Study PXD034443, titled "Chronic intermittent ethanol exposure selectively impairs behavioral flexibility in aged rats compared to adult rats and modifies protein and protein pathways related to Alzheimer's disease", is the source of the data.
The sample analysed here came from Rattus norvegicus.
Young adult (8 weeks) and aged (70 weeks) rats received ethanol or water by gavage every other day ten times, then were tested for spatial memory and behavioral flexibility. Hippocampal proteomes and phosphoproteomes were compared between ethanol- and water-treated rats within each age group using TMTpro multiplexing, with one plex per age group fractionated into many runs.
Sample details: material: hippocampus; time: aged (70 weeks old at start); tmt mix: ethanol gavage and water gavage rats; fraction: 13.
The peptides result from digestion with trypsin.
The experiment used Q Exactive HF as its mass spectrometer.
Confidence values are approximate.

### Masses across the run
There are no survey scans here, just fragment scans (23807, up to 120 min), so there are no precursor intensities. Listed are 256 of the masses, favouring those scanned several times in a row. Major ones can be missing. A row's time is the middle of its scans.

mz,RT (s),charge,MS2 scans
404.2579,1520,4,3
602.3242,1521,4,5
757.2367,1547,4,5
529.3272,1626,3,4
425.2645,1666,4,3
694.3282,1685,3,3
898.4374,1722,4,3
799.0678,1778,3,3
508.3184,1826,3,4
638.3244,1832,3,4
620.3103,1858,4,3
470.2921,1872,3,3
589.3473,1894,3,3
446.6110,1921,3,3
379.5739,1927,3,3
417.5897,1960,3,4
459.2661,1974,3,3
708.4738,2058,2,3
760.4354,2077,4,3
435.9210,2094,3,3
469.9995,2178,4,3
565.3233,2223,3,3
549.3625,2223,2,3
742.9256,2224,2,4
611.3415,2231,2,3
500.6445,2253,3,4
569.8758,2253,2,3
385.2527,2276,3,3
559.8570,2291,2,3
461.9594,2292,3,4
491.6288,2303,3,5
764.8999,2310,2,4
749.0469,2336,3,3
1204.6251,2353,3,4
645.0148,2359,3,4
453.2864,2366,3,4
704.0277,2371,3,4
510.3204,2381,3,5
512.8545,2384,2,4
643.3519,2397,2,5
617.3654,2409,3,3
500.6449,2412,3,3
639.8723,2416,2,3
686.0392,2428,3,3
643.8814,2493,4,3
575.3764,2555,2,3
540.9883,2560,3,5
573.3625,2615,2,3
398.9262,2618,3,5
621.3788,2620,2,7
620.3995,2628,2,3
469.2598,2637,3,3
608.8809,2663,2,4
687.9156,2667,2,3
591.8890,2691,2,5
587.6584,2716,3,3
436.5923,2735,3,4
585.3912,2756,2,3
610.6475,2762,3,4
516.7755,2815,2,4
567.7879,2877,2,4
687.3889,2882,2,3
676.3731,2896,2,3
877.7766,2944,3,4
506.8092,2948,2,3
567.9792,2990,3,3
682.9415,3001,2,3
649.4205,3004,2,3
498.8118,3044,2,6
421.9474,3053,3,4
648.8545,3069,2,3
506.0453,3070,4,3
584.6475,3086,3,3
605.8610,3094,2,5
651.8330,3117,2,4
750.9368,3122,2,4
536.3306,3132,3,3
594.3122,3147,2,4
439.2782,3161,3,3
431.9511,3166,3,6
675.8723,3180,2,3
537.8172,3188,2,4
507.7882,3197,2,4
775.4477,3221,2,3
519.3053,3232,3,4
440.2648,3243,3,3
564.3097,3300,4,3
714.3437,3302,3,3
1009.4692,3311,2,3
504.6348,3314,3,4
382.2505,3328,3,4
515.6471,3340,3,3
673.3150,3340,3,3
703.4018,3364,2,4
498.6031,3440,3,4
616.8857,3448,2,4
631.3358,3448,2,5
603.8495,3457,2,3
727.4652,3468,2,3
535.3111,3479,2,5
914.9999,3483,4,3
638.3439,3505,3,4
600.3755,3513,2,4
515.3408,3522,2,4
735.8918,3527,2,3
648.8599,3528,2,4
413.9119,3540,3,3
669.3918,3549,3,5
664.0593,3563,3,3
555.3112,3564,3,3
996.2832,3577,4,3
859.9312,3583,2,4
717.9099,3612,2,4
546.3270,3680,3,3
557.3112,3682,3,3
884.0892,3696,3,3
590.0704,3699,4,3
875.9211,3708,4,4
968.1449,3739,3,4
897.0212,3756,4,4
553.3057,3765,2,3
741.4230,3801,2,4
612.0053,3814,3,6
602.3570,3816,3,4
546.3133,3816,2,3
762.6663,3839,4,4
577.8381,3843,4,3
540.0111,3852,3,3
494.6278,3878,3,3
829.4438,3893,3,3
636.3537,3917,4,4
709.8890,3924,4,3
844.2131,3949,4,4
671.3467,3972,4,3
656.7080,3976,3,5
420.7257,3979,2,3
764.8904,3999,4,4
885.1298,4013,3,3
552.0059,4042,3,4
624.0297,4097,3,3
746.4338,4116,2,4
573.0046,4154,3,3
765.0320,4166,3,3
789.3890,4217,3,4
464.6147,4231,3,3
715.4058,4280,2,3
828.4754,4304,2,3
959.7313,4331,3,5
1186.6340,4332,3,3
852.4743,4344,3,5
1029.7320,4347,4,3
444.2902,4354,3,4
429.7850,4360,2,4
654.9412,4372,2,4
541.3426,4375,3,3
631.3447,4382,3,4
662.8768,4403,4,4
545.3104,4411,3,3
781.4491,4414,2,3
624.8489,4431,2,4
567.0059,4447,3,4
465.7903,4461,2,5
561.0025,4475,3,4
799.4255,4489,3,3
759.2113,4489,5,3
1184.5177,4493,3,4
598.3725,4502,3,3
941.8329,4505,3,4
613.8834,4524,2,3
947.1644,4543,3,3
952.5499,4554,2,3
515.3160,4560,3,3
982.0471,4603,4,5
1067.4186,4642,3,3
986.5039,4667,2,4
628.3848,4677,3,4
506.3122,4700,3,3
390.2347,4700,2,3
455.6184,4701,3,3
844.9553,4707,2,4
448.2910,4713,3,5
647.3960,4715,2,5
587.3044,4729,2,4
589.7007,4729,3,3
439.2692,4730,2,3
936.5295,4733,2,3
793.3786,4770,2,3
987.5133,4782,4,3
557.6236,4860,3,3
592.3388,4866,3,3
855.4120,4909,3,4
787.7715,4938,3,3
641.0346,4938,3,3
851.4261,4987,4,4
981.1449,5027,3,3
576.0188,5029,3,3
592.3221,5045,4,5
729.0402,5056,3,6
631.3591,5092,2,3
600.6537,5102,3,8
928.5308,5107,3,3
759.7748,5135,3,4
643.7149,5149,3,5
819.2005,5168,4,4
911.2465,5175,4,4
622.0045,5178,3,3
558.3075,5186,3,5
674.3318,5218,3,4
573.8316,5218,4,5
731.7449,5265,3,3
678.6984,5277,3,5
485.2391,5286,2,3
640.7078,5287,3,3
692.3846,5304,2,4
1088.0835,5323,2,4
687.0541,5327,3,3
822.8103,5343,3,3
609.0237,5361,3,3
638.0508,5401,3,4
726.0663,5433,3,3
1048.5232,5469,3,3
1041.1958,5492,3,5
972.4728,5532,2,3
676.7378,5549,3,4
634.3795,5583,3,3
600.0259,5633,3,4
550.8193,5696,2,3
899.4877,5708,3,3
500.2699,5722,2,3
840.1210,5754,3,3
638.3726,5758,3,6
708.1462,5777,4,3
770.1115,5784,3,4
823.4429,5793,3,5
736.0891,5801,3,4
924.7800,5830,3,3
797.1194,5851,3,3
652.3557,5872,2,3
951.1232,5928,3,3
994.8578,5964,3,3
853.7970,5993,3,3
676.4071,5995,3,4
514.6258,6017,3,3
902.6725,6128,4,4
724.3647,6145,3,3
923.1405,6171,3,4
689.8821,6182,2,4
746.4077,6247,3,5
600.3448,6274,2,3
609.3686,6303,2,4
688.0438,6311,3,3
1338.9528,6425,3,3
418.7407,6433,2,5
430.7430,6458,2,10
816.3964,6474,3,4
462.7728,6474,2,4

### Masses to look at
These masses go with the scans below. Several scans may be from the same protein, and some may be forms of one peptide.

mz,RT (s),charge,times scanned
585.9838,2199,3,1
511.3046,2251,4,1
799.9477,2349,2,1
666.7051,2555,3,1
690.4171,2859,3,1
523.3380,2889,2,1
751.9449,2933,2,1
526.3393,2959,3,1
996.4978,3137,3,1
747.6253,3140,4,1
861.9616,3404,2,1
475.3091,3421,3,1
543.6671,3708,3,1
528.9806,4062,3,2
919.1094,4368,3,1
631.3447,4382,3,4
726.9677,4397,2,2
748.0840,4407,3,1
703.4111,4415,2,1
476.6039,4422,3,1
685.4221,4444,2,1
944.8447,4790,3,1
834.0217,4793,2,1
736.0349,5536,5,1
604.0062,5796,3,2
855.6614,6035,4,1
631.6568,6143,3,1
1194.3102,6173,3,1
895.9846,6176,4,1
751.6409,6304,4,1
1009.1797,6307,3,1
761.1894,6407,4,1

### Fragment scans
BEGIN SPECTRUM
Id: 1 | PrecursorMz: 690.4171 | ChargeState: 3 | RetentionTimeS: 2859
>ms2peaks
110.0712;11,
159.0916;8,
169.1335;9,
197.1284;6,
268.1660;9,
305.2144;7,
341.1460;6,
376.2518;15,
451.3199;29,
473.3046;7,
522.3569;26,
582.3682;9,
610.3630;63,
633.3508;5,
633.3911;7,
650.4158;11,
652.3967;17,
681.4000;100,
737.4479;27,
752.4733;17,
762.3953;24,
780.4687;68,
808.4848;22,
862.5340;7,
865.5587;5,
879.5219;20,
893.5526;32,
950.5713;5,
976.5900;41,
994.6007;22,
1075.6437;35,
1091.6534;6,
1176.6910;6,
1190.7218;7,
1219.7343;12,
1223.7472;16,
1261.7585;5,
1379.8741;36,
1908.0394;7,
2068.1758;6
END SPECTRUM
Labelled peaks:
451.3199	y1+
522.3569	y2+
650.4158	y3+
737.4479	y4+
808.4848	y5+
879.5219	y6+
1075.6437	y8+
1176.6910	y9+
376.2518	b1+
473.3046	b2+
610.3630	b3+
681.4000	b4+
780.4687	b5+
893.5526	b6+
994.6007	b7+
1091.6534	b8+
1190.7218	b9+
1261.7585	b10+
633.3911	y3-NH3+
976.5900	b7-H2O+
582.3682	a3+
752.4733	a5+
865.5587	a6+
169.1335	PV-CO internal
197.1284	PV internal
268.1660	PVA internal
110.0712	imm. H
305.2144	whole tag
Top hit: [TMTpro]-APHAVLTPVAASQAK[TMTpro], 0.99
Protein: Nucleoporin 214 (Nup214, D4ACK1)

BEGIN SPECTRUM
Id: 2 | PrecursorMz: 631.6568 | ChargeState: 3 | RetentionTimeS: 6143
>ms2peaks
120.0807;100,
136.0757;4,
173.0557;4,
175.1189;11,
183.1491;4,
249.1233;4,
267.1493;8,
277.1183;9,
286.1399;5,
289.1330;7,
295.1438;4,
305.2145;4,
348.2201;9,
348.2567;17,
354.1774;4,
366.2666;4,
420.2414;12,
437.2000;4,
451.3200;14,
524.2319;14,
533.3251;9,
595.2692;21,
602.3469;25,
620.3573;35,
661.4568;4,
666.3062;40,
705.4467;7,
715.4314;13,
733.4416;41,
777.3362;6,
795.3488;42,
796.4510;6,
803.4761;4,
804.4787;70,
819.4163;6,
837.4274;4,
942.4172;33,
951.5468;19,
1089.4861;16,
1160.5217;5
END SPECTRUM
Labelled peaks:
175.1189	y1+
437.2000	y3+
524.2319	y4+
595.2692	y5+
666.3062	y6+
795.3488	y7+
942.4172	y8+
1089.4861	y9+
1160.5217	y10+
420.2414	b1+
533.3251	b2+
620.3573	b3+
733.4416	b4+
804.4787	b5+
951.5468	b6+
289.1330	y2-NH3+
777.3362	y7-H2O+
602.3469	b3-H2O+
715.4314	b4-H2O+
705.4467	a4+
249.1233	FE-CO internal
267.1493	FF-CO internal
277.1183	FE internal
295.1438	FF internal
120.0807	imm. F
305.2145	whole tag
Top hit: [TMTpro]-DISLAFFEAASMMR, 0.99
Protein: Tyrosine-protein kinase (Jak1, A6JRN2)

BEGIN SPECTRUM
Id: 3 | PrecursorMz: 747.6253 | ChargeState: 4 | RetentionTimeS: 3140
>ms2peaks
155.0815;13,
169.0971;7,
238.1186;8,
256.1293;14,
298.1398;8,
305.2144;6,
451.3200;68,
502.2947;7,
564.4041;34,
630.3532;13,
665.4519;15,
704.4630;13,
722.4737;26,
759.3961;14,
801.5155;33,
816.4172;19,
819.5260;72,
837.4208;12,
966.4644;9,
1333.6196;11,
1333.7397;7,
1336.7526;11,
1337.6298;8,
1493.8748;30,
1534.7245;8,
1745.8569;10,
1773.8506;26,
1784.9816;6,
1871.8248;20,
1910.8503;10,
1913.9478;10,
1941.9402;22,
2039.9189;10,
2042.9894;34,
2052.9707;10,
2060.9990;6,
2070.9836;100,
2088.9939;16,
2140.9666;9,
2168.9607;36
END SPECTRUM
Labelled peaks:
451.3200	y1+
564.4041	y2+
665.4519	y3+
722.4737	y4+
819.5260	y5+
1784.9816	y15+
1871.8248	b16+
2039.9189	b18+
2168.9607	b19+
704.4630	y4-H2O+
801.5155	y5-H2O+
1493.8748	y12-H2O+
502.2947	b3-H3PO4+
630.3532	b4-H3PO4+
759.3961	b5-H3PO4+
816.4172	b6-H3PO4+
1534.7245	b13-H3PO4+
1773.8506	b16-H3PO4+
1941.9402	b18-H3PO4+
2070.9836	b19-H3PO4+
2140.9666	a19+
155.0815	PG internal
169.0971	PA internal
238.1186	PGT-H2O internal
256.1293	PGT internal
298.1398	PAE internal
305.2144	whole tag
Top hit: [TMTpro]-AGS[Phospho]QEGASMEGSRPAAPAEPGTLK[TMTpro], 0.95
Protein: HID1 domain containing (Hid1, D4A0C3)

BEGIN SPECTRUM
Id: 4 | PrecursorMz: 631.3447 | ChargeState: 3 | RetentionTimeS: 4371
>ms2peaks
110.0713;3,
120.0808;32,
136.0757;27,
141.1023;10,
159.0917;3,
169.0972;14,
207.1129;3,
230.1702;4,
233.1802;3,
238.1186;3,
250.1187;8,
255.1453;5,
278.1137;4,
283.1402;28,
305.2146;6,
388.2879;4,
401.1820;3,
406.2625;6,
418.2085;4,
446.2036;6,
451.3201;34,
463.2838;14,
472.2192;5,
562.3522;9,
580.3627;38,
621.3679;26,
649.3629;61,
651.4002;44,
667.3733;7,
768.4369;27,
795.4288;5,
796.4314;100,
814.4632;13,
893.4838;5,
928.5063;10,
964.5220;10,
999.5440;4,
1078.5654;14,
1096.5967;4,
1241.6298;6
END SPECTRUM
Labelled peaks:
451.3201	y1+
580.3627	y2+
651.4002	y3+
814.4632	y4+
928.5063	y5+
999.5440	y6+
1096.5967	y7+
406.2625	b1+
463.2838	b2+
649.3629	b3+
796.4314	b4+
893.4838	b5+
964.5220	b6+
1078.5654	b7+
1241.6298	b8+
562.3522	y2-H2O+
621.3679	a3+
768.4369	a4+
141.1023	PA-CO internal
169.0972	PA internal
250.1187	NY-CO internal
278.1137	NY internal
283.1402	PAN internal
446.2036	PANY internal
120.0808	imm. F
136.0757	imm. Y
159.0917	imm. W
305.2146	whole tag
Top hit: [TMTpro]-TGWFPANYAEK[TMTpro], 0.99
Protein: Intersectin-1 (Itsn1, Q9WVE9)

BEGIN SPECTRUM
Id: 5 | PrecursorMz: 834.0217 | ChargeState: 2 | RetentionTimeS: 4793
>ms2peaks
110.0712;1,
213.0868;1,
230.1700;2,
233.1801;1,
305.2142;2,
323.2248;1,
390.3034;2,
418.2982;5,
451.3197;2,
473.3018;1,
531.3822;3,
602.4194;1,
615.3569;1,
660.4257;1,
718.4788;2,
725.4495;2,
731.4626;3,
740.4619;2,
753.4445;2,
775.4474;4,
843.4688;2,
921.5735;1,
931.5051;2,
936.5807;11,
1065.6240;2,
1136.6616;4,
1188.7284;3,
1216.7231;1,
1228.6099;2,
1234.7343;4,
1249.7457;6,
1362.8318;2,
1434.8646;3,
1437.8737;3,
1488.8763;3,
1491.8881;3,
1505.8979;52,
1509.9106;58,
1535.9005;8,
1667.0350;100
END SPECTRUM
Labelled peaks:
451.3197	y1+
718.4788	y4+
1065.6240	y7+
1136.6616	y8+
1249.7457	y9+
418.2982	b1+
531.3822	b2+
602.4194	b3+
753.4445	b4+
1216.7231	b9+
390.3034	a1+
725.4495	a4+
1188.7284	a9+
1667.0350	precursor+
305.2142	whole tag
Top hit: [TMTpro]-LLAEPVPGIK[TMTpro], carrying a sodium ion in place of a proton (+21.982 Da) at an undetermined site, 0.40; else [TMTpro]-LALEELRSK[TMTpro], 0.10
Protein: Ubiquitin-conjugating enzyme E2 N (Ube2n, Q9EQX9), if the peptide is right

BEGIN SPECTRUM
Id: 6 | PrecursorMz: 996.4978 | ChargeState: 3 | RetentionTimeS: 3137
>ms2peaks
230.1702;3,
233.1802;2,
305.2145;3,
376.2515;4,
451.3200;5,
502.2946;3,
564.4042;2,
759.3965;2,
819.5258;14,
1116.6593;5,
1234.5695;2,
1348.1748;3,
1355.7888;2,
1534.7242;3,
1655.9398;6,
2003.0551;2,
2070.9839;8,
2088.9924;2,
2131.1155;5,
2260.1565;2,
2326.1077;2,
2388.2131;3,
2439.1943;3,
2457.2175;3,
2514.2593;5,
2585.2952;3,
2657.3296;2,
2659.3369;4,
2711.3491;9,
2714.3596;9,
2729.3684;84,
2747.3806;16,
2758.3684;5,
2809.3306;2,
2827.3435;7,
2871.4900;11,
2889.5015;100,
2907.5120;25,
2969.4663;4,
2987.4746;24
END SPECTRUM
Same neutral mass as scan 3, at another charge and at about the same time. Shared peaks include scan 3's y1+, y2+ and y5+.
Labelled peaks:
451.3200	y1+
564.4042	y2+
819.5258	y5+
1116.6593	y8+
1355.7888	y11+
1655.9398	y14+
2003.0551	y17+
2131.1155	y19+
2260.1565	y20+
2388.2131	y21+
376.2515	b1+
2457.2175	y22-H3PO4+
2514.2593	y23-H3PO4+
502.2946	b3-H3PO4+
759.3965	b5-H3PO4+
1234.5695	b10-H3PO4+
1534.7242	b13-H3PO4+
2070.9839	b19-H3PO4+
2326.1077	b22-H3PO4+
2439.1943	b23-H3PO4+
2987.4746	precursor+
305.2145	whole tag
Top hit: [TMTpro]-AGS[Phospho]QEGASMEGSRPAAPAEPGTLK[TMTpro], 0.95
Protein: HID1 domain containing (Hid1, D4A0C3)

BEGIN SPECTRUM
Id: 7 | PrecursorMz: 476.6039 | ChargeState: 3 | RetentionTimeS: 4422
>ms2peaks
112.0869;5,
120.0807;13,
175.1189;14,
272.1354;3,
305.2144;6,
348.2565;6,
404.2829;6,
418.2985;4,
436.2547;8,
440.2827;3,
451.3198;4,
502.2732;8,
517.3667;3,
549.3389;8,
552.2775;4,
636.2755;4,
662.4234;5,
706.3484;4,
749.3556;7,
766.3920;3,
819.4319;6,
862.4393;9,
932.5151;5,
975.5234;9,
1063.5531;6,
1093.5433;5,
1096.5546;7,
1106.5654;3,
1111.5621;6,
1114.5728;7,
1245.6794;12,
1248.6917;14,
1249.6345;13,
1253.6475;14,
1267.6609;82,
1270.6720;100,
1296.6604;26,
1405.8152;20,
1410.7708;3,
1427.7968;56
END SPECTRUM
Labelled peaks:
175.1189	y1+
502.2732	y4+
436.2547	b1+
549.3389	b2+
662.4234	b3+
272.1354	y2-NH3+
636.2755	y5-NH3+
749.3556	y6-NH3+
862.4393	y7-NH3+
975.5234	y8-NH3+
1427.7968	precursor+
112.0869	imm. R-NH3
305.2144	whole tag
Top hit: [TMTpro]-MILLEVNNR plus a sodium ion in place of a proton (+21.982 Da), site not determined, 0.40
Protein: Actin-related protein 2/3 complex subunit 2 (Arpc2, P85970), if the peptide is right

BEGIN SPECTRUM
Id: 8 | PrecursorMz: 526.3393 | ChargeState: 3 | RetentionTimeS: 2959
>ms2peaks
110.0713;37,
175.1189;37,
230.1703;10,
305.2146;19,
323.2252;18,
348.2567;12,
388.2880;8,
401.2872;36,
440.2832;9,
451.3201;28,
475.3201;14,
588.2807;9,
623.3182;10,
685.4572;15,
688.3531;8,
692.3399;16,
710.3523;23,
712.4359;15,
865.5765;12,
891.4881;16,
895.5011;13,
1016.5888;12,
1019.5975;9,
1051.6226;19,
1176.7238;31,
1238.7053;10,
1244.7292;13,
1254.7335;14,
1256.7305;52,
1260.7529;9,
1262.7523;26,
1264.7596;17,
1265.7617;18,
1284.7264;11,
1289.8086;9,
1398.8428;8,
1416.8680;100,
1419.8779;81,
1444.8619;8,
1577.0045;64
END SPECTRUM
Labelled peaks:
175.1189	y1+
401.2872	y3+
712.4359	y6+
865.5765	b2+
1176.7238	b5+
1289.8086	b6+
1577.0045	precursor+
305.2146	whole tag
Top hit: [TMTpro]-QK[TMTpro]PVDLLR, 0.98
Protein: 1-phosphatidylinositol 4,5-bisphosphate phosphodiesterase gamma-2 (Plcg2, P24135)

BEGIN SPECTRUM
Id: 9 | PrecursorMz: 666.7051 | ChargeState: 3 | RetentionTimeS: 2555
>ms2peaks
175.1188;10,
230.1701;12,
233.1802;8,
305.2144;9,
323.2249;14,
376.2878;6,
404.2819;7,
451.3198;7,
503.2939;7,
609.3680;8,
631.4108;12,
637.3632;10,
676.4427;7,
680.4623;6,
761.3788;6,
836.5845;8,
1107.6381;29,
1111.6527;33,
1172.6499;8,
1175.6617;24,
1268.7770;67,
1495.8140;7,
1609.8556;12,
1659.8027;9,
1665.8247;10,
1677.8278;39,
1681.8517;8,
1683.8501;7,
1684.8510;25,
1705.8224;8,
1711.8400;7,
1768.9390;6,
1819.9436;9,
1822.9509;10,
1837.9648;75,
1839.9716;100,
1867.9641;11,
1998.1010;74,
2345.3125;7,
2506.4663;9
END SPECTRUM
Labelled peaks:
175.1188	y1+
503.2939	y4+
761.3788	y6+
1495.8140	b7+
1609.8556	b8+
1998.1010	precursor+
305.2144	whole tag
Top hit: [TMTpro]-EK[TMTpro]LEEEENLTR, 0.90
Protein: Leucine zipper protein 1 (Luzp1, Q9ESV1)

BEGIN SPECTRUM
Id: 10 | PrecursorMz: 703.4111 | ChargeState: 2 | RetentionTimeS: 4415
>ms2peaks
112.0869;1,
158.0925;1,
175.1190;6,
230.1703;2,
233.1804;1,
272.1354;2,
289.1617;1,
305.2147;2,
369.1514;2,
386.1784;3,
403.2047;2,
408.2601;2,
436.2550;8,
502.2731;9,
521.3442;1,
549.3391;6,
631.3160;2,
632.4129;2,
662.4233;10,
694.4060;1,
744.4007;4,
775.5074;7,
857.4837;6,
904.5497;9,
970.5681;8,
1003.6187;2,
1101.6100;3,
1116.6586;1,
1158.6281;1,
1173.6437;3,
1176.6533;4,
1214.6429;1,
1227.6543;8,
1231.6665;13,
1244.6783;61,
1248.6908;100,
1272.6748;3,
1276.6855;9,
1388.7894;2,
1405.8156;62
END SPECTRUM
Labelled peaks:
175.1190	y1+
289.1617	y2+
403.2047	y3+
502.2731	y4+
631.3160	y5+
744.4007	y6+
857.4837	y7+
970.5681	y8+
436.2550	b1+
549.3391	b2+
662.4233	b3+
775.5074	b4+
904.5497	b5+
1003.6187	b6+
158.0925	y1-NH3+
272.1354	y2-NH3+
386.1784	y3-NH3+
408.2601	a1+
521.3442	a2+
694.4060	precursor-H2O++
1405.8156	precursor+
112.0869	imm. R-NH3
305.2147	whole tag
Top hit: [TMTpro]-MILLEVNNR, 0.99
Protein: Actin-related protein 2/3 complex subunit 2 (Arpc2, P85970)

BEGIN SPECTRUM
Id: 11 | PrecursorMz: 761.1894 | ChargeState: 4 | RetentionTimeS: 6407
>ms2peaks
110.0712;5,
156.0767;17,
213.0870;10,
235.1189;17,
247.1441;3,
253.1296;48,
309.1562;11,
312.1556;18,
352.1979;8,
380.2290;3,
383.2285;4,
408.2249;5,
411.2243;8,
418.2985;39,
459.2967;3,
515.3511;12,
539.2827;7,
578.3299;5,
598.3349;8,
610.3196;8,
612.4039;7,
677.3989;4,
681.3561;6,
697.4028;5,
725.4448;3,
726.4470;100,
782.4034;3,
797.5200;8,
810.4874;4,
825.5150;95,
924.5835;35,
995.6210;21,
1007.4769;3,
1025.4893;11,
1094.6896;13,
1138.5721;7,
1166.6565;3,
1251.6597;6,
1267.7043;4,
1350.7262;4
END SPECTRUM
Labelled peaks:
156.0767	y1+
253.1296	y2+
352.1979	y3+
598.3349	y5+
697.4028	y6+
810.4874	y7+
1166.6565	y11+
1267.7043	y12+
418.2985	b1+
515.3511	b2+
612.4039	b3+
726.4470	b4+
825.5150	b5+
924.5835	b6+
995.6210	b7+
1094.6896	b8+
235.1189	y2-H2O+
797.5200	a5+
213.0870	PD internal
247.1441	VF internal
309.1562	PPN internal
312.1556	VPD internal
408.2249	PPNV internal
411.2243	VPDV internal
459.2967	LVFV internal
539.2827	PDVVQ internal
578.3299	PPNVVA internal
610.3196	PDVVQA internal
110.0712	imm. H
Top hit: [TMTpro]-LPPNVVAVPDVVQAATGADILVFVVPH, 0.99
Protein: Glycerol-3-phosphate dehydrogenase [NAD(+)], cytoplasmic (Gpd1, O35077)

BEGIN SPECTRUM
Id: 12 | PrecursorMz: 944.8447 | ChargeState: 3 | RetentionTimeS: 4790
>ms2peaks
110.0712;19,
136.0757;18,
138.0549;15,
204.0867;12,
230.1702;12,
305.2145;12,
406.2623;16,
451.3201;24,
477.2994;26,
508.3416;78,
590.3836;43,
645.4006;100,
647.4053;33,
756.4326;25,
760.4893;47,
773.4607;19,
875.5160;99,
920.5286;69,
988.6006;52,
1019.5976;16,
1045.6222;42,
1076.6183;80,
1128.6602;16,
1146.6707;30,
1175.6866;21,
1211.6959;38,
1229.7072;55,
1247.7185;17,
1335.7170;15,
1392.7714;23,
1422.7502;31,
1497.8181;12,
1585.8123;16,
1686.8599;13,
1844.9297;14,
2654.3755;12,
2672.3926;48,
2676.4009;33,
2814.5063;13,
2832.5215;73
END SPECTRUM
Labelled peaks:
451.3201	y1+
508.3416	y2+
645.4006	y3+
773.4607	y4+
920.5286	y5+
1019.5976	y6+
1076.6183	y7+
1175.6866	y8+
1335.7170	y9+
1422.7502	y10+
1585.8123	y11+
1686.8599	y12+
1844.9297	y14+
406.2623	b1+
477.2994	b2+
590.3836	b3+
647.4053	b4+
760.4893	b5+
875.5160	b6+
988.6006	b7+
1045.6222	b8+
1146.6707	b9+
1247.7185	b10+
1497.8181	b12+
756.4326	y4-NH3+
1128.6602	b9-H2O+
1229.7072	b10-H2O+
1392.7714	b11-H2O+
2832.5215	precursor+
110.0712	imm. H
136.0757	imm. Y
305.2145	whole tag
Top hit: [TMTpro]-TAIGIDLGTTYSC[Carbamidomethyl]VGVFQHGK[TMTpro], 0.99
Protein: Heat shock 70 kDa protein 1B (Hspa1b, P0DMW1)

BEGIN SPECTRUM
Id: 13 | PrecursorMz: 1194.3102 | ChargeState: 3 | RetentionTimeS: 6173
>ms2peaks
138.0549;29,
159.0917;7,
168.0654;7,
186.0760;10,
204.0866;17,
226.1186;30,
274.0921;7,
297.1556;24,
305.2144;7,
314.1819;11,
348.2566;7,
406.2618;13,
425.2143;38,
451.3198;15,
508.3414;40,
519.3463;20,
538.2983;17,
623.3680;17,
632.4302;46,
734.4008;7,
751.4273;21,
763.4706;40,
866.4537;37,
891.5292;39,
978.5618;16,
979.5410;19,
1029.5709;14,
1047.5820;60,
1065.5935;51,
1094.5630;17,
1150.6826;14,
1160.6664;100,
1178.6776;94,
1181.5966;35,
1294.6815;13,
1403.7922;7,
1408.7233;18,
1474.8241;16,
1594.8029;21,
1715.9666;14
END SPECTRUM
Labelled peaks:
451.3198	y1+
508.3414	y2+
623.3680	y3+
751.4273	y4+
866.4537	y5+
979.5410	y6+
1094.5630	y7+
1181.5966	y8+
1294.6815	y9+
1408.7233	y10+
1594.8029	y11+
406.2618	b1+
519.3463	b2+
632.4302	b3+
763.4706	b4+
891.5292	b5+
978.5618	b6+
1065.5935	b7+
1178.6776	b8+
1403.7922	b10+
1474.8241	b11+
1715.9666	b13+
734.4008	y4-NH3+
425.2143	y5-NH3++
1047.5820	b7-H2O+
1160.6664	b8-H2O+
1150.6826	a8+
226.1186	PQ internal
297.1556	PQA internal
538.2983	PQAQL internal
159.0917	imm. W
305.2144	whole tag
Top hit: [TMTpro]-TILMQSSLPQAQLASIWNLSDIDQDGK[TMTpro], 0.99
Protein: Intersectin-1 (Itsn1, Q9WVE9)

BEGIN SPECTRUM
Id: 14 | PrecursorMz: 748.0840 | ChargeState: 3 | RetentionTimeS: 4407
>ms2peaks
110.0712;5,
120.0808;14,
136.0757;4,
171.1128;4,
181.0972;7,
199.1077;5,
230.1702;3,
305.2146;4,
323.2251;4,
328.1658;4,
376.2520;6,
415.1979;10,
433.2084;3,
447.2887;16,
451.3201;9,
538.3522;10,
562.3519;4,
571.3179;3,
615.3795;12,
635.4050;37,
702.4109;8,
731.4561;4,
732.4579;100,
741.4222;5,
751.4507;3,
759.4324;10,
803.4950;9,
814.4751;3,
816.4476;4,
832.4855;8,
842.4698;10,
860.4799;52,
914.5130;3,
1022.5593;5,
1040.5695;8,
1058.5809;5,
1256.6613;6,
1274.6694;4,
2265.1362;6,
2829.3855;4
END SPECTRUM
Labelled peaks:
451.3201	y1+
538.3522	y2+
635.4050	y3+
732.4579	y4+
803.4950	y5+
376.2520	b1+
447.2887	b2+
615.3795	b4+
702.4109	b5+
759.4324	b6+
860.4799	b7+
1058.5809	b9+
741.4222	b6-H2O+
842.4698	b7-H2O+
1040.5695	b9-H2O+
1274.6694	b11-H2O+
832.4855	a7+
171.1128	TP-CO internal
181.0972	TP-H2O internal
199.1077	TP internal
433.2084	PTFS internal
120.0808	imm. F
305.2146	whole tag
Top hit: [TMTpro]-AAPASGTPTFSFAPPSK[TMTpro], 0.99
Protein: Nucleoporin 214 (Nup214, D4ACK1)

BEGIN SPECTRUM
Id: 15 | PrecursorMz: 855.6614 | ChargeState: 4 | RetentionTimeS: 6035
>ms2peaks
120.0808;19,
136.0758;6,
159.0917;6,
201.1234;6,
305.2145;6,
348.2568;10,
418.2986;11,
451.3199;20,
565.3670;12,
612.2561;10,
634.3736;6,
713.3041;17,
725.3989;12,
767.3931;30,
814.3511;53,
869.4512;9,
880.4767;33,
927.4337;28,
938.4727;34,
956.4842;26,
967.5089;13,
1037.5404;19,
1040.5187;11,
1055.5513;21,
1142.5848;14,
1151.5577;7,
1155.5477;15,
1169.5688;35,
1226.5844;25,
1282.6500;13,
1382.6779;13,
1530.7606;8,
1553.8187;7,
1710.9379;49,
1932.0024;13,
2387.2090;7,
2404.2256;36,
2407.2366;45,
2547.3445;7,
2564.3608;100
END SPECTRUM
Labelled peaks:
612.2561	y5+
713.3041	y6+
814.3511	y7+
927.4337	y8+
1040.5187	y9+
1155.5477	y10+
1226.5844	y11+
1382.6779	y13+
418.2986	b1+
565.3670	b2+
725.3989	b3+
869.4512	b5+
956.4842	b6+
1055.5513	b7+
1142.5848	b8+
938.4727	b6-H2O+
1037.5404	b7-H2O+
1282.6500	b10-H2O+
1530.7606	b12-H2O+
120.0808	imm. F
136.0758	imm. Y
305.2145	whole tag
Top hit: [TMTpro]-LFC[Carbamidomethyl]SGSVSSATFLESC[Carbamidomethyl]GVADLITTC[Carbamidomethyl]YGGR, 0.99
Protein: Glycerol-3-phosphate dehydrogenase [NAD(+)], cytoplasmic (Gpd1, O35077)

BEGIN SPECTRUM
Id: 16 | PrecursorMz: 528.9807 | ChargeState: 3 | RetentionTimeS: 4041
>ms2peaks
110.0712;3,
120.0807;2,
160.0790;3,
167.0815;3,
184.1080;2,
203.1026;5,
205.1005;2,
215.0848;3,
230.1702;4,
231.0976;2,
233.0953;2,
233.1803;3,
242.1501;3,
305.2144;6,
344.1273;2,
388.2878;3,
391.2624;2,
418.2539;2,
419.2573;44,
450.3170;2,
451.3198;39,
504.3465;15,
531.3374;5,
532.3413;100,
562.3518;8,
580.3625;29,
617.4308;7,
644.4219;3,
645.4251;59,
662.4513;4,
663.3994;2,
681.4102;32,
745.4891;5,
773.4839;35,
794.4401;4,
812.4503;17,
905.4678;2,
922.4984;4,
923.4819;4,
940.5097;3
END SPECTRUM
Labelled peaks:
451.3198	y1+
580.3625	y2+
681.4102	y3+
812.4503	y4+
940.5097	y5+
419.2573	b1+
532.3413	b2+
645.4251	b3+
773.4839	b4+
562.3518	y2-H2O+
663.3994	y3-H2O+
794.4401	y4-H2O+
922.4984	y5-H2O+
923.4819	y5-NH3+
391.2624	a1+
504.3465	a2+
617.4308	a3+
745.4891	a4+
203.1026	TE-CO internal
205.1005	MT-CO internal
215.0848	MT-H2O internal
231.0976	TE internal
233.0953	MT internal
242.1501	LQ internal
305.2144	whole tag
Top hit: [TMTpro]-NLLQMTEK[TMTpro], 0.99
Protein: Neurofibromin (Nf1, P97526)

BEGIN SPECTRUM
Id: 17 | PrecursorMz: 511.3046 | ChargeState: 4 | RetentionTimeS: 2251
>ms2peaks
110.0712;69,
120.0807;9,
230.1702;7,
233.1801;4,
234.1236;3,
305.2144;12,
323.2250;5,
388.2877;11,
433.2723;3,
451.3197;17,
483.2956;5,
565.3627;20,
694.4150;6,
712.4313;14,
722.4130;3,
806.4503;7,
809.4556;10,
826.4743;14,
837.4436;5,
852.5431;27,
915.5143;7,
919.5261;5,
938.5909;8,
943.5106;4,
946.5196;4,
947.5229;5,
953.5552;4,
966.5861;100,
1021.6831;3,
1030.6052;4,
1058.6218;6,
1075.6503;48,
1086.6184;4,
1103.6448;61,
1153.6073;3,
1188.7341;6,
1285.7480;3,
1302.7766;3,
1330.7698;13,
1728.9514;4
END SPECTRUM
Labelled peaks:
451.3197	y1+
565.3627	y2+
712.4313	y3+
826.4743	y4+
852.5431	b2+
966.5861	b3+
1103.6448	b4+
1330.7698	b6+
1086.6184	b4-NH3+
938.5909	a3+
1075.6503	a4+
1302.7766	a6+
110.0712	imm. H
120.0807	imm. F
305.2144	whole tag
Top hit: [TMTpro]-K[TMTpro]DNHLNFNK[TMTpro], 0.99
Protein: Intersectin-1 (Itsn1, Q9WVE9)

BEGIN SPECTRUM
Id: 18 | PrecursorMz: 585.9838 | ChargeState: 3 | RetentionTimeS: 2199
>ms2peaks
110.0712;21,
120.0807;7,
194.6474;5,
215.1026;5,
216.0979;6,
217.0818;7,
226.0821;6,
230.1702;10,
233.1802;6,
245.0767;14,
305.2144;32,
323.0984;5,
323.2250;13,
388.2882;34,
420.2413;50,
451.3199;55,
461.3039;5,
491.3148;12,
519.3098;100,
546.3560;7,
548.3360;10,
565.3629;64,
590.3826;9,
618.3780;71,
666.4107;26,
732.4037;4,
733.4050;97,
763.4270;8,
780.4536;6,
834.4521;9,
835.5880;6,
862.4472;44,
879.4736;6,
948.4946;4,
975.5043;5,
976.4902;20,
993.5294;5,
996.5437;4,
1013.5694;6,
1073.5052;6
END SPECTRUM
Labelled peaks:
451.3199	y1+
565.3629	y2+
666.4107	y3+
780.4536	y4+
420.2413	b1+
519.3098	b2+
618.3780	b3+
733.4050	b4+
862.4472	b5+
976.4902	b6+
548.3360	y2-NH3+
763.4270	y4-NH3+
1073.5052	b7-NH3+
491.3148	a2+
590.3826	a3+
834.4521	a5+
948.4946	a6+
215.1026	VD internal
216.0979	NT internal
217.0818	DE-CO internal
245.0767	DE internal
305.2144	whole tag
Top hit: [TMTpro]-DVVDENNTNK[TMTpro], 0.99
Protein: Neurofibromin (Nf1, P97526)

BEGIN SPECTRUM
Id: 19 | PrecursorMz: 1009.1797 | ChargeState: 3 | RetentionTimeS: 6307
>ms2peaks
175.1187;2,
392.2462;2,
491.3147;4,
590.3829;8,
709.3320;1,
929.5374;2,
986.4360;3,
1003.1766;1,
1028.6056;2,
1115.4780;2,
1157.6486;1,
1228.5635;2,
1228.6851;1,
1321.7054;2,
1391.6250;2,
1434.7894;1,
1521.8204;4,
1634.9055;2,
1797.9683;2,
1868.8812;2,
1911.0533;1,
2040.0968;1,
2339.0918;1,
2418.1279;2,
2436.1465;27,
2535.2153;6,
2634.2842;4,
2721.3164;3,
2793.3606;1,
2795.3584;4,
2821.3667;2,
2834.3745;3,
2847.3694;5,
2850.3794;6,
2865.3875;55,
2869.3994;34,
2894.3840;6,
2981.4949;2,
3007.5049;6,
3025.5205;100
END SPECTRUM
Labelled peaks: nothing assigned
Top hit: unknown

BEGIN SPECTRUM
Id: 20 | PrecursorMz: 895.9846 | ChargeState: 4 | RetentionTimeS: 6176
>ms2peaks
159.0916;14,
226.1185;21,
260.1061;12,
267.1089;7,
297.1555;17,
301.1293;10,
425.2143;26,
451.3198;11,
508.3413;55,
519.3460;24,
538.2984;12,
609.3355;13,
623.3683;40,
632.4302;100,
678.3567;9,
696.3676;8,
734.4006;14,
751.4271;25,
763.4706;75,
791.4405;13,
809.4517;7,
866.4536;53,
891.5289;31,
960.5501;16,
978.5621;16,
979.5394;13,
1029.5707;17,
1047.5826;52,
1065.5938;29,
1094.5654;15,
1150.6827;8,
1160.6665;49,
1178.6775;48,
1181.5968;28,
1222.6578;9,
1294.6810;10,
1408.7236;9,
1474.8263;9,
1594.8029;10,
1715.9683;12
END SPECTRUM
The same neutral mass as scan 13, in a different charge state and at about the same time. Shared peaks include that scan's y4+, y5+, y6+, y7+, y8+, y9+, y10+ and y11+.
Labelled peaks:
451.3198	y1+
508.3413	y2+
623.3683	y3+
751.4271	y4+
866.4536	y5+
979.5394	y6+
1094.5654	y7+
1181.5968	y8+
1294.6810	y9+
1408.7236	y10+
1594.8029	y11+
519.3460	b2+
632.4302	b3+
763.4706	b4+
891.5289	b5+
978.5621	b6+
1065.5938	b7+
1178.6775	b8+
1474.8263	b11+
1715.9683	b13+
734.4006	y4-NH3+
425.2143	y5-NH3++
960.5501	b6-H2O+
1047.5826	b7-H2O+
1160.6665	b8-H2O+
1150.6827	a8+
226.1185	PQ internal
260.1061	MQ internal
297.1555	PQA internal
301.1293	WN internal
538.2984	PQAQL internal
609.3355	PQAQLA internal
159.0916	imm. W
Top hit: [TMTpro]-TILMQSSLPQAQLASIWNLSDIDQDGK[TMTpro], 0.99
Protein: Intersectin-1 (Itsn1, Q9WVE9)

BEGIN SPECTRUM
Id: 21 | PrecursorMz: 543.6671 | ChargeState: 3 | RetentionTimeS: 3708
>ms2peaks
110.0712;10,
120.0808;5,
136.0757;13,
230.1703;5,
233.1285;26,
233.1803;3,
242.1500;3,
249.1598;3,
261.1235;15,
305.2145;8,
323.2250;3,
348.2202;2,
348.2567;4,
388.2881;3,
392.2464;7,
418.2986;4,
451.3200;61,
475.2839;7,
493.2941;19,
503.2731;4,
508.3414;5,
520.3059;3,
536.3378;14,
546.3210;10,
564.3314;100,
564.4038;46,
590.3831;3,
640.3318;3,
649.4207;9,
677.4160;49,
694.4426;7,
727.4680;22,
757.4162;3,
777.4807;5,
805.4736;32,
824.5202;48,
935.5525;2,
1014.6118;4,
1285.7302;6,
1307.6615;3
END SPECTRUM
Labelled peaks:
451.3200	y1+
564.4038	y2+
727.4680	y3+
824.5202	y4+
392.2464	b1+
493.2941	b2+
564.3314	b3+
677.4160	b4+
805.4736	b5+
935.5525	y5-NH3+
475.2839	b2-H2O+
546.3210	b3-H2O+
536.3378	a3+
649.4207	a4+
777.4807	a5+
233.1285	PY-CO internal
242.1500	LQ internal
261.1235	PY internal
136.0757	imm. Y
305.2145	whole tag
Top hit: [TMTpro]-STALQPYIK[TMTpro], 0.99
Protein: Rho GTPase-activating protein 35 (Arhgap35, P81128)

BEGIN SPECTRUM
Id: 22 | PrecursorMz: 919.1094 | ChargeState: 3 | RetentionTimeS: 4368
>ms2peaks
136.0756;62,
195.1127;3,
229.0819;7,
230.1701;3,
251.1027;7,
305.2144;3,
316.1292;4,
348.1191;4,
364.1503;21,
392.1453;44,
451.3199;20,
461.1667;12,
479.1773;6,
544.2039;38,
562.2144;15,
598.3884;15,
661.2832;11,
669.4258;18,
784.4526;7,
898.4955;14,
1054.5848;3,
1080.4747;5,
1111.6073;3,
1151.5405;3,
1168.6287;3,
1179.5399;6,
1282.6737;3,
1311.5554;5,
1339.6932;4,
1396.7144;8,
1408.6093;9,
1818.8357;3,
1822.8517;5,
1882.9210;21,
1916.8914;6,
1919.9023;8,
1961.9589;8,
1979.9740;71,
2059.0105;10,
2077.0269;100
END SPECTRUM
Labelled peaks:
451.3199	y1+
598.3884	y2+
669.4258	y3+
784.4526	y4+
898.4955	y5+
1054.5848	y7+
1111.6073	y8+
1168.6287	y9+
1282.6737	y11+
1339.6932	y12+
1396.7144	y13+
1882.9210	y19+
1979.9740	y20+
2077.0269	y21+
229.0819	b2+
392.1453	b3+
479.1773	b4+
1961.9589	y20-H2O+
2059.0105	y21-H2O+
461.1667	b4-H2O+
562.2144	b5-H2O+
661.2832	b6-H2O+
364.1503	a3+
195.1127	PP internal
251.1027	YS internal
136.0756	imm. Y
305.2144	whole tag
Top hit: [Acetyl]-ADYSTVPPPSSGSAGGGGGGGVNDAFK[TMTpro], 0.99
Protein: Far upstream element-binding protein 1 (Fubp1, Q32PX7)

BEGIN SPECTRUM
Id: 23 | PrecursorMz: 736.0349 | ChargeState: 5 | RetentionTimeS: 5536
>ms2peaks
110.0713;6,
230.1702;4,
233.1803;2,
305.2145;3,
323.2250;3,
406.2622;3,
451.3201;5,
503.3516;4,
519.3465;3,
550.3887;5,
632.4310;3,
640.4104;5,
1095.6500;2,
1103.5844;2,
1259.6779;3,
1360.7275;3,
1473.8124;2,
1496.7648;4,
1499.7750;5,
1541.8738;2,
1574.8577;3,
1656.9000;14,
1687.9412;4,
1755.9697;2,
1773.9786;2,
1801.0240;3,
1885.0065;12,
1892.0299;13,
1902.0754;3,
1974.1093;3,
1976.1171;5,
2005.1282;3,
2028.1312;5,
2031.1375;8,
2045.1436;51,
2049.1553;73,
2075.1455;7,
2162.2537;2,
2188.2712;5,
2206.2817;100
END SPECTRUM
Labelled peaks: nothing assigned
Top hit: not identified

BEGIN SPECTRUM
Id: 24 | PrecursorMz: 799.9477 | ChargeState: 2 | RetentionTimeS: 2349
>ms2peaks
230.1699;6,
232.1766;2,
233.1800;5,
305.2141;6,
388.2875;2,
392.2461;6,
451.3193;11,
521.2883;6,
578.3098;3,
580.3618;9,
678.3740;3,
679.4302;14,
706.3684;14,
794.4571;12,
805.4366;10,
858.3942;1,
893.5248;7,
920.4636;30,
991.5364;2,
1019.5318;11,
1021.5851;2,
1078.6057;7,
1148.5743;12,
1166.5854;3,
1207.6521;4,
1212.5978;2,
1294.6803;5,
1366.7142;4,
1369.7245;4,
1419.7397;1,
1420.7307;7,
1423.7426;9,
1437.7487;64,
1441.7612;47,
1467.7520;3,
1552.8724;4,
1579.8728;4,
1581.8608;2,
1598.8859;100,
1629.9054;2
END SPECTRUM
Labelled peaks:
451.3193	y1+
580.3618	y2+
679.4302	y3+
794.4571	y4+
893.5248	y5+
1021.5851	y6+
1078.6057	y7+
1207.6521	y8+
392.2461	b1+
521.2883	b2+
578.3098	b3+
706.3684	b4+
805.4366	b5+
920.4636	b6+
1019.5318	b7+
1148.5743	b8+
678.3740	a4+
991.5364	a7+
1598.8859	precursor+
305.2141	whole tag
Top hit: [TMTpro]-SEGQVDVEK[TMTpro], 0.99
Protein: RCG30560 (Ryr2, A6KN28)

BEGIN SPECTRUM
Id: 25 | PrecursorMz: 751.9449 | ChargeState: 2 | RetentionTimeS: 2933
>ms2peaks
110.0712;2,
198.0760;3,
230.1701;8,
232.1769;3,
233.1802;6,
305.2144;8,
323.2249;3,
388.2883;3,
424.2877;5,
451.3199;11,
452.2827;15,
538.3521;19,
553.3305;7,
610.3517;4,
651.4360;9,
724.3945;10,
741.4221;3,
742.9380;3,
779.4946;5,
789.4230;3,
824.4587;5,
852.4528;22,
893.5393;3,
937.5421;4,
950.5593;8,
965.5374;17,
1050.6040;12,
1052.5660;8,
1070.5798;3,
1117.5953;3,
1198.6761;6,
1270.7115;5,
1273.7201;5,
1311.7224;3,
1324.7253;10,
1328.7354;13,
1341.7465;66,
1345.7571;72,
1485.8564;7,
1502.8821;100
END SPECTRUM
Labelled peaks:
451.3199	y1+
538.3521	y2+
651.4360	y3+
779.4946	y4+
893.5393	y5+
950.5593	y6+
452.2827	b1+
553.3305	b2+
610.3517	b3+
724.3945	b4+
852.4528	b5+
965.5374	b6+
1052.5660	b7+
424.2877	a1+
824.4587	a5+
937.5421	a6+
742.9380	precursor-H2O++
1502.8821	precursor+
305.2144	whole tag
Top hit: [TMTpro]-FTGNQISK[TMTpro], 0.99
Protein: Xylulose kinase (Xylb, Q3MIF4)

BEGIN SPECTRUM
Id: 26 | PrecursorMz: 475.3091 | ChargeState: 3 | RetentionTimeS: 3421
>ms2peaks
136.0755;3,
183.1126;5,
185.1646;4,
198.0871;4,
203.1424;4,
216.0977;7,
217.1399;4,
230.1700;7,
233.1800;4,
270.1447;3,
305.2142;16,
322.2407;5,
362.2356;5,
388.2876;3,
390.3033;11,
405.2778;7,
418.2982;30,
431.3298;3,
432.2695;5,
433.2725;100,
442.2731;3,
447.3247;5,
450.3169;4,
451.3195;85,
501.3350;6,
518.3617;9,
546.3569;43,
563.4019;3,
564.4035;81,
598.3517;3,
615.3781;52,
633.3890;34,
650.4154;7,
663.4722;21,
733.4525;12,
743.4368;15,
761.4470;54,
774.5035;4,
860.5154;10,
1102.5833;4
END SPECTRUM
Labelled peaks:
451.3195	y1+
564.4035	y2+
663.4722	y3+
433.2725	b1+
546.3569	b2+
633.3890	b3+
761.4470	b4+
860.5154	b5+
774.5035	y4-NH3+
615.3781	b3-H2O+
743.4368	b4-H2O+
405.2778	a1+
518.3617	a2+
733.4525	a4+
198.0871	SQ-H2O internal
216.0977	SQ internal
305.2142	whole tag
Top hit: [TMTpro]-QISQVLK[TMTpro], 0.99
Protein: Rho GTPase-activating protein 35 (Arhgap35, P81128)

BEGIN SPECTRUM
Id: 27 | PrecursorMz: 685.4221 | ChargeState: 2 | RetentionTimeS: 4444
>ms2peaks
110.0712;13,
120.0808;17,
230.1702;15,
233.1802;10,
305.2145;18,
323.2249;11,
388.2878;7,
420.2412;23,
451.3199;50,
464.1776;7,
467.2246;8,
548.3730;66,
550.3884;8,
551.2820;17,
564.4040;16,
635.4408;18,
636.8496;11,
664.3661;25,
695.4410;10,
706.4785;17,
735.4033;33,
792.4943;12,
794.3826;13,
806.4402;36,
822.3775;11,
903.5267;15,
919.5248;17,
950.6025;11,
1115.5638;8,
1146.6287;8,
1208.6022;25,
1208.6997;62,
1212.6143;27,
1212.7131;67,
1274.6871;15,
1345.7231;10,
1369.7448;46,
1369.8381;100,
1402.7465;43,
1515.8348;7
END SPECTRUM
Labelled peaks:
451.3199	y1+
564.4040	y2+
635.4408	y3+
706.4785	y4+
950.6025	y6+
420.2412	b1+
551.2820	b2+
664.3661	b3+
735.4033	b4+
806.4402	b5+
919.5248	b6+
1369.8381	precursor+
305.2145	whole tag
Top hit: [TMTpro]-DMLAALK[TMTpro], 0.99
Protein: FERM domain containing 4A (Frmd4a, A0A8I6AR03)

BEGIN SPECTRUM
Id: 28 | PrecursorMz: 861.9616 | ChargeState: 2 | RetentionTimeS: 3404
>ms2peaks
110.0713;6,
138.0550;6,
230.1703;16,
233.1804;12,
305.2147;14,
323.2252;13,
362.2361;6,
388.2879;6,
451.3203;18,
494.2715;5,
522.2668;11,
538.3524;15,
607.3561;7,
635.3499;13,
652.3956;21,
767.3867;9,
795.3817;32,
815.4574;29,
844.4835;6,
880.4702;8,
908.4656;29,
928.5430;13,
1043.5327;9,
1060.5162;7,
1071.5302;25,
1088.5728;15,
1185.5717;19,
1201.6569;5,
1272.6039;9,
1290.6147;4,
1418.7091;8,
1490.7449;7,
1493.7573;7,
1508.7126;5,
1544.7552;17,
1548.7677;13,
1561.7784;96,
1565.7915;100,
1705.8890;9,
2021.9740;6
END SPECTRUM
Labelled peaks:
451.3203	y1+
538.3524	y2+
652.3956	y3+
815.4574	y4+
928.5430	y5+
1088.5728	y6+
1201.6569	y7+
362.2361	b1+
522.2668	b2+
635.3499	b3+
795.3817	b4+
908.4656	b5+
1071.5302	b6+
1185.5717	b7+
1272.6039	b8+
494.2715	a2+
607.3561	a3+
767.3867	a4+
880.4702	a5+
1043.5327	a6+
305.2147	whole tag
Top hit: [TMTpro]-GC[Carbamidomethyl]LC[Carbamidomethyl]LYNSK[TMTpro], 0.99
Protein: Rho GTPase-activating protein 35 (Arhgap35, P81128)

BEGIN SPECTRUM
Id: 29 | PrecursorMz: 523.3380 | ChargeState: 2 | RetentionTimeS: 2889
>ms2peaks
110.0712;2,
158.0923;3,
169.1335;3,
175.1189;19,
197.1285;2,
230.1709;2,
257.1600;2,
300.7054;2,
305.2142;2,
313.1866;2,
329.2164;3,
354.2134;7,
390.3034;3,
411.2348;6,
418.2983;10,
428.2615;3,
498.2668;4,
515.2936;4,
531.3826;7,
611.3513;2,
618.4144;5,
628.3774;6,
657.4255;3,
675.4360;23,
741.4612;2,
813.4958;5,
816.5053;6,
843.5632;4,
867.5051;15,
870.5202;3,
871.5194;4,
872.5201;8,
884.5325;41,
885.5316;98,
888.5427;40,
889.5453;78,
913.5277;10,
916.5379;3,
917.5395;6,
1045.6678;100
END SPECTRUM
Labelled peaks:
175.1189	y1+
428.2615	y4+
515.2936	y5+
628.3774	y6+
418.2983	b1+
531.3826	b2+
618.4144	b3+
675.4360	b4+
158.0923	y1-NH3+
257.1600	y2-NH3+
354.2134	y3-NH3+
411.2348	y4-NH3+
498.2668	y5-NH3+
611.3513	y6-NH3+
657.4255	b4-H2O+
390.3034	a1+
1045.6678	precursor+
305.2142	whole tag
Top hit: [TMTpro]-LISGPVR, 0.99
Protein: Intersectin-1 (Itsn1, Q9WVE9)

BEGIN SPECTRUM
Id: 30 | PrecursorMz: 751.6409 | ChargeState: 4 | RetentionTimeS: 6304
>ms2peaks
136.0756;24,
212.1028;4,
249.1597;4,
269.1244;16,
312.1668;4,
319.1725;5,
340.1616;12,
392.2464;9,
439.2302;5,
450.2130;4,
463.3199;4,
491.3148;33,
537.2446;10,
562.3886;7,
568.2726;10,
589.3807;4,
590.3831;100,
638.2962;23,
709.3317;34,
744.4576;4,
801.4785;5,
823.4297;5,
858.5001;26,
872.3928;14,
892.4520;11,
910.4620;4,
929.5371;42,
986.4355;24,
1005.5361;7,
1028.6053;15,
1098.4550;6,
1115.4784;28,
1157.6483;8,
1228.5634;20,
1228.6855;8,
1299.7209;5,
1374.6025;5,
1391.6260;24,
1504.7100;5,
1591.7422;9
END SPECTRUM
Labelled peaks:
319.1725	y3+
450.2130	y4+
537.2446	y5+
269.1244	y5++
638.2962	y6+
709.3317	y7+
872.3928	y8+
986.4355	y9+
1115.4784	y10+
1228.5634	y11+
1391.6260	y12+
1504.7100	y13+
1591.7422	y14+
392.2464	b1+
491.3148	b2+
590.3831	b3+
744.4576	b5+
801.4785	b6+
858.5001	b7+
929.5371	b8+
1028.6053	b9+
1157.6483	b10+
1228.6855	b11+
1299.7209	b12+
1098.4550	y10-NH3+
1374.6025	y12-NH3+
463.3199	a2+
562.3886	a3+
212.1028	PGG internal
340.1616	PGGGA internal
439.2302	PGGGAV internal
136.0756	imm. Y
Top hit: [TMTpro]-SVVPGGGAVEAALSIYLENYATSMGSR, 0.99
Protein: T-complex protein 1 subunit alpha (Tcp1, P28480)

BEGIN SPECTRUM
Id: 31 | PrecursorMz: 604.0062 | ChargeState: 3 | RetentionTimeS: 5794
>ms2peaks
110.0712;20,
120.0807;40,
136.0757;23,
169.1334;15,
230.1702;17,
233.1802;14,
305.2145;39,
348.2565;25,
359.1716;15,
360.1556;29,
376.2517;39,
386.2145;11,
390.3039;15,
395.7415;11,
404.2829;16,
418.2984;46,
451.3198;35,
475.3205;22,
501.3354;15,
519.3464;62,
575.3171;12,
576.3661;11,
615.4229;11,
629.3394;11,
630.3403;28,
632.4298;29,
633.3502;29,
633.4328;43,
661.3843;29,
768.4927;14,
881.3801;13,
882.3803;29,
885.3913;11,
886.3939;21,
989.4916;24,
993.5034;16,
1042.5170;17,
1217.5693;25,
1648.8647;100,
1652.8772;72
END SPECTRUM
Labelled peaks:
451.3198	y1+
768.4927	y4+
575.3171	y7++
418.2984	b1+
661.3843	b3+
1042.5170	b6+
390.3039	a1+
120.0807	imm. F
305.2145	whole tag
Top hit: [TMTpro]-LQDMLDGFIK[TMTpro], carrying a sodium ion in place of a proton (+21.982 Da) at an undetermined site, 0.40
Protein: Eukaryotic translation initiation factor 5 (Eif5, Q07205), if the peptide is right

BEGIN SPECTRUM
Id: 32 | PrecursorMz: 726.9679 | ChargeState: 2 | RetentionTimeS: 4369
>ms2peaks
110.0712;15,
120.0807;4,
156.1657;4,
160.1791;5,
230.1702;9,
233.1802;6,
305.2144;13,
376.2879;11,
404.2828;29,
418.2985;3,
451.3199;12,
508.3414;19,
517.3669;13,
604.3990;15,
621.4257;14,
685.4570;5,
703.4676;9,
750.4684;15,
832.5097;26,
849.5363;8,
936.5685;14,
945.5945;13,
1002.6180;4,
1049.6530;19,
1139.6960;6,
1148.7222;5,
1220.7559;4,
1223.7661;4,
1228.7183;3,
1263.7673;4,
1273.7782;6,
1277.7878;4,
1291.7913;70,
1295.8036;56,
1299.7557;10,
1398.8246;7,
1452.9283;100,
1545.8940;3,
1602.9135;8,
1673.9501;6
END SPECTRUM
Labelled peaks:
451.3199	y1+
508.3414	y2+
621.4257	y3+
750.4684	y4+
849.5363	y5+
936.5685	y6+
1049.6530	y7+
404.2828	b1+
517.3669	b2+
604.3990	b3+
703.4676	b4+
832.5097	b5+
945.5945	b6+
1002.6180	b7+
685.4570	b4-H2O+
376.2879	a1+
1452.9283	precursor+
305.2144	whole tag
Top hit: [TMTpro]-VLSVELGK[TMTpro], 0.99
Protein: Acyl-CoA (8-3)-desaturase (Fads1, Q920R3)

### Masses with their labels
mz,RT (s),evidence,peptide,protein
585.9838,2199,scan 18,[TMTpro]-DVVDENNTNK[TMTpro],Nf1
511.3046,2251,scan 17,[TMTpro]-K[TMTpro]DNHLNFNK[TMTpro],Itsn1
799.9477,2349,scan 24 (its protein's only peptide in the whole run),[TMTpro]-SEGQVDVEK[TMTpro],Ryr2 (rests on one peptide)
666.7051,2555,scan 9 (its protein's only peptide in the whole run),[TMTpro]-EK[TMTpro]LEEEENLTR,Luzp1 (rests on one peptide)
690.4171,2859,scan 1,[TMTpro]-APHAVLTPVAASQAK[TMTpro],Nup214
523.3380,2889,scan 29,[TMTpro]-LISGPVR,Itsn1
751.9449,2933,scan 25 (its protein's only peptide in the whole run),[TMTpro]-FTGNQISK[TMTpro],Xylb (rests on one peptide)
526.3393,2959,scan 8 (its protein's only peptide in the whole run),[TMTpro]-QK[TMTpro]PVDLLR,Plcg2 (rests on one peptide)
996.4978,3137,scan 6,[TMTpro]-AGS[Phospho]QEGASMEGSRPAAPAEPGTLK[TMTpro],Hid1
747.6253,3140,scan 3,[TMTpro]-AGS[Phospho]QEGASMEGSRPAAPAEPGTLK[TMTpro],Hid1
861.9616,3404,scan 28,[TMTpro]-GC[Carbamidomethyl]LC[Carbamidomethyl]LYNSK[TMTpro],Arhgap35
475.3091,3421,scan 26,[TMTpro]-QISQVLK[TMTpro],Arhgap35
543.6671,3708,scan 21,[TMTpro]-STALQPYIK[TMTpro],Arhgap35
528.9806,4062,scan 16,[TMTpro]-NLLQMTEK[TMTpro],Nf1
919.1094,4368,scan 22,[Acetyl]-ADYSTVPPPSSGSAGGGGGGGVNDAFK[TMTpro],Fubp1
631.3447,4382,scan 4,[TMTpro]-TGWFPANYAEK[TMTpro],Itsn1
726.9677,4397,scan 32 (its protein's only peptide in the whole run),[TMTpro]-VLSVELGK[TMTpro],Fads1 (rests on one peptide)
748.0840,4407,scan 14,[TMTpro]-AAPASGTPTFSFAPPSK[TMTpro],Nup214
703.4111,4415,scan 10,[TMTpro]-MILLEVNNR,Arpc2
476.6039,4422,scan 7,[TMTpro]-MILLEVNNR with a sodium ion in place of a proton (+21.982 Da); the site is not settled (only a guess),"Arpc2, if the peptide is right"
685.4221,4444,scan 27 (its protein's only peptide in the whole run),[TMTpro]-DMLAALK[TMTpro],Frmd4a (rests on one peptide)
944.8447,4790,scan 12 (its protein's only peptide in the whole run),[TMTpro]-TAIGIDLGTTYSC[Carbamidomethyl]VGVFQHGK[TMTpro],Hspa1b (rests on one peptide)
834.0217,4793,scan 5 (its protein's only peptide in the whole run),[TMTpro]-LLAEPVPGIK[TMTpro] + a sodium ion in place of a proton (+21.982 Da) (site open) (only a guess),"Ube2n, if the peptide is right (rests on one peptide)"
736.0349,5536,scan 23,no label,-
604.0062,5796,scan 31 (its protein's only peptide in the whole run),"[TMTpro]-LQDMLDGFIK[TMTpro] and a sodium ion in place of a proton (+21.982 Da), position not fixed by the fragments (only a guess)","Eif5, if the peptide is right (rests on one peptide)"
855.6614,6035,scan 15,[TMTpro]-LFC[Carbamidomethyl]SGSVSSATFLESC[Carbamidomethyl]GVADLITTC[Carbamidomethyl]YGGR,Gpd1
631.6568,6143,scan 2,[TMTpro]-DISLAFFEAASMMR,Jak1
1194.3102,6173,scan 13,[TMTpro]-TILMQSSLPQAQLASIWNLSDIDQDGK[TMTpro],Itsn1
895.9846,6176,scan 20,[TMTpro]-TILMQSSLPQAQLASIWNLSDIDQDGK[TMTpro],Itsn1
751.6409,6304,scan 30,[TMTpro]-SVVPGGGAVEAALSIYLENYATSMGSR,Tcp1
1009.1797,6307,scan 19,no label,-
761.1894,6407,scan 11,[TMTpro]-LPPNVVAVPDVVQAATGADILVFVVPH,Gpd1

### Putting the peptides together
- Scans 1 and 14: 2 peptides of Nucleoporin 214 (Nup214, D4ACK1). These scans cover residues 508-524 and 1219-1233 of its 2143 residues.
- Scans 4, 13, 17, 20 and 29: 4 peptides of Intersectin-1 (Itsn1, Q9WVE9). These scans cover residues 247-273, 785-795, 920-928 and 960-966 of its 1713 residues.
- Scans 11 and 15: 2 peptides of Glycerol-3-phosphate dehydrogenase [NAD(+)], cytoplasmic (Gpd1, O35077). These scans cover residues 69-95 and 241-269 of its 349 residues.
- Scans 16 and 18: 2 peptides of Neurofibromin (Nf1, P97526). These scans cover residues 287-296 and 1340-1347 of its 2820 residues.
- Scans 21, 26 and 28: 3 peptides of Rho GTPase-activating protein 35 (Arhgap35, P81128). These scans cover residues 110-118, 660-668 and 750-756 of its 1499 residues.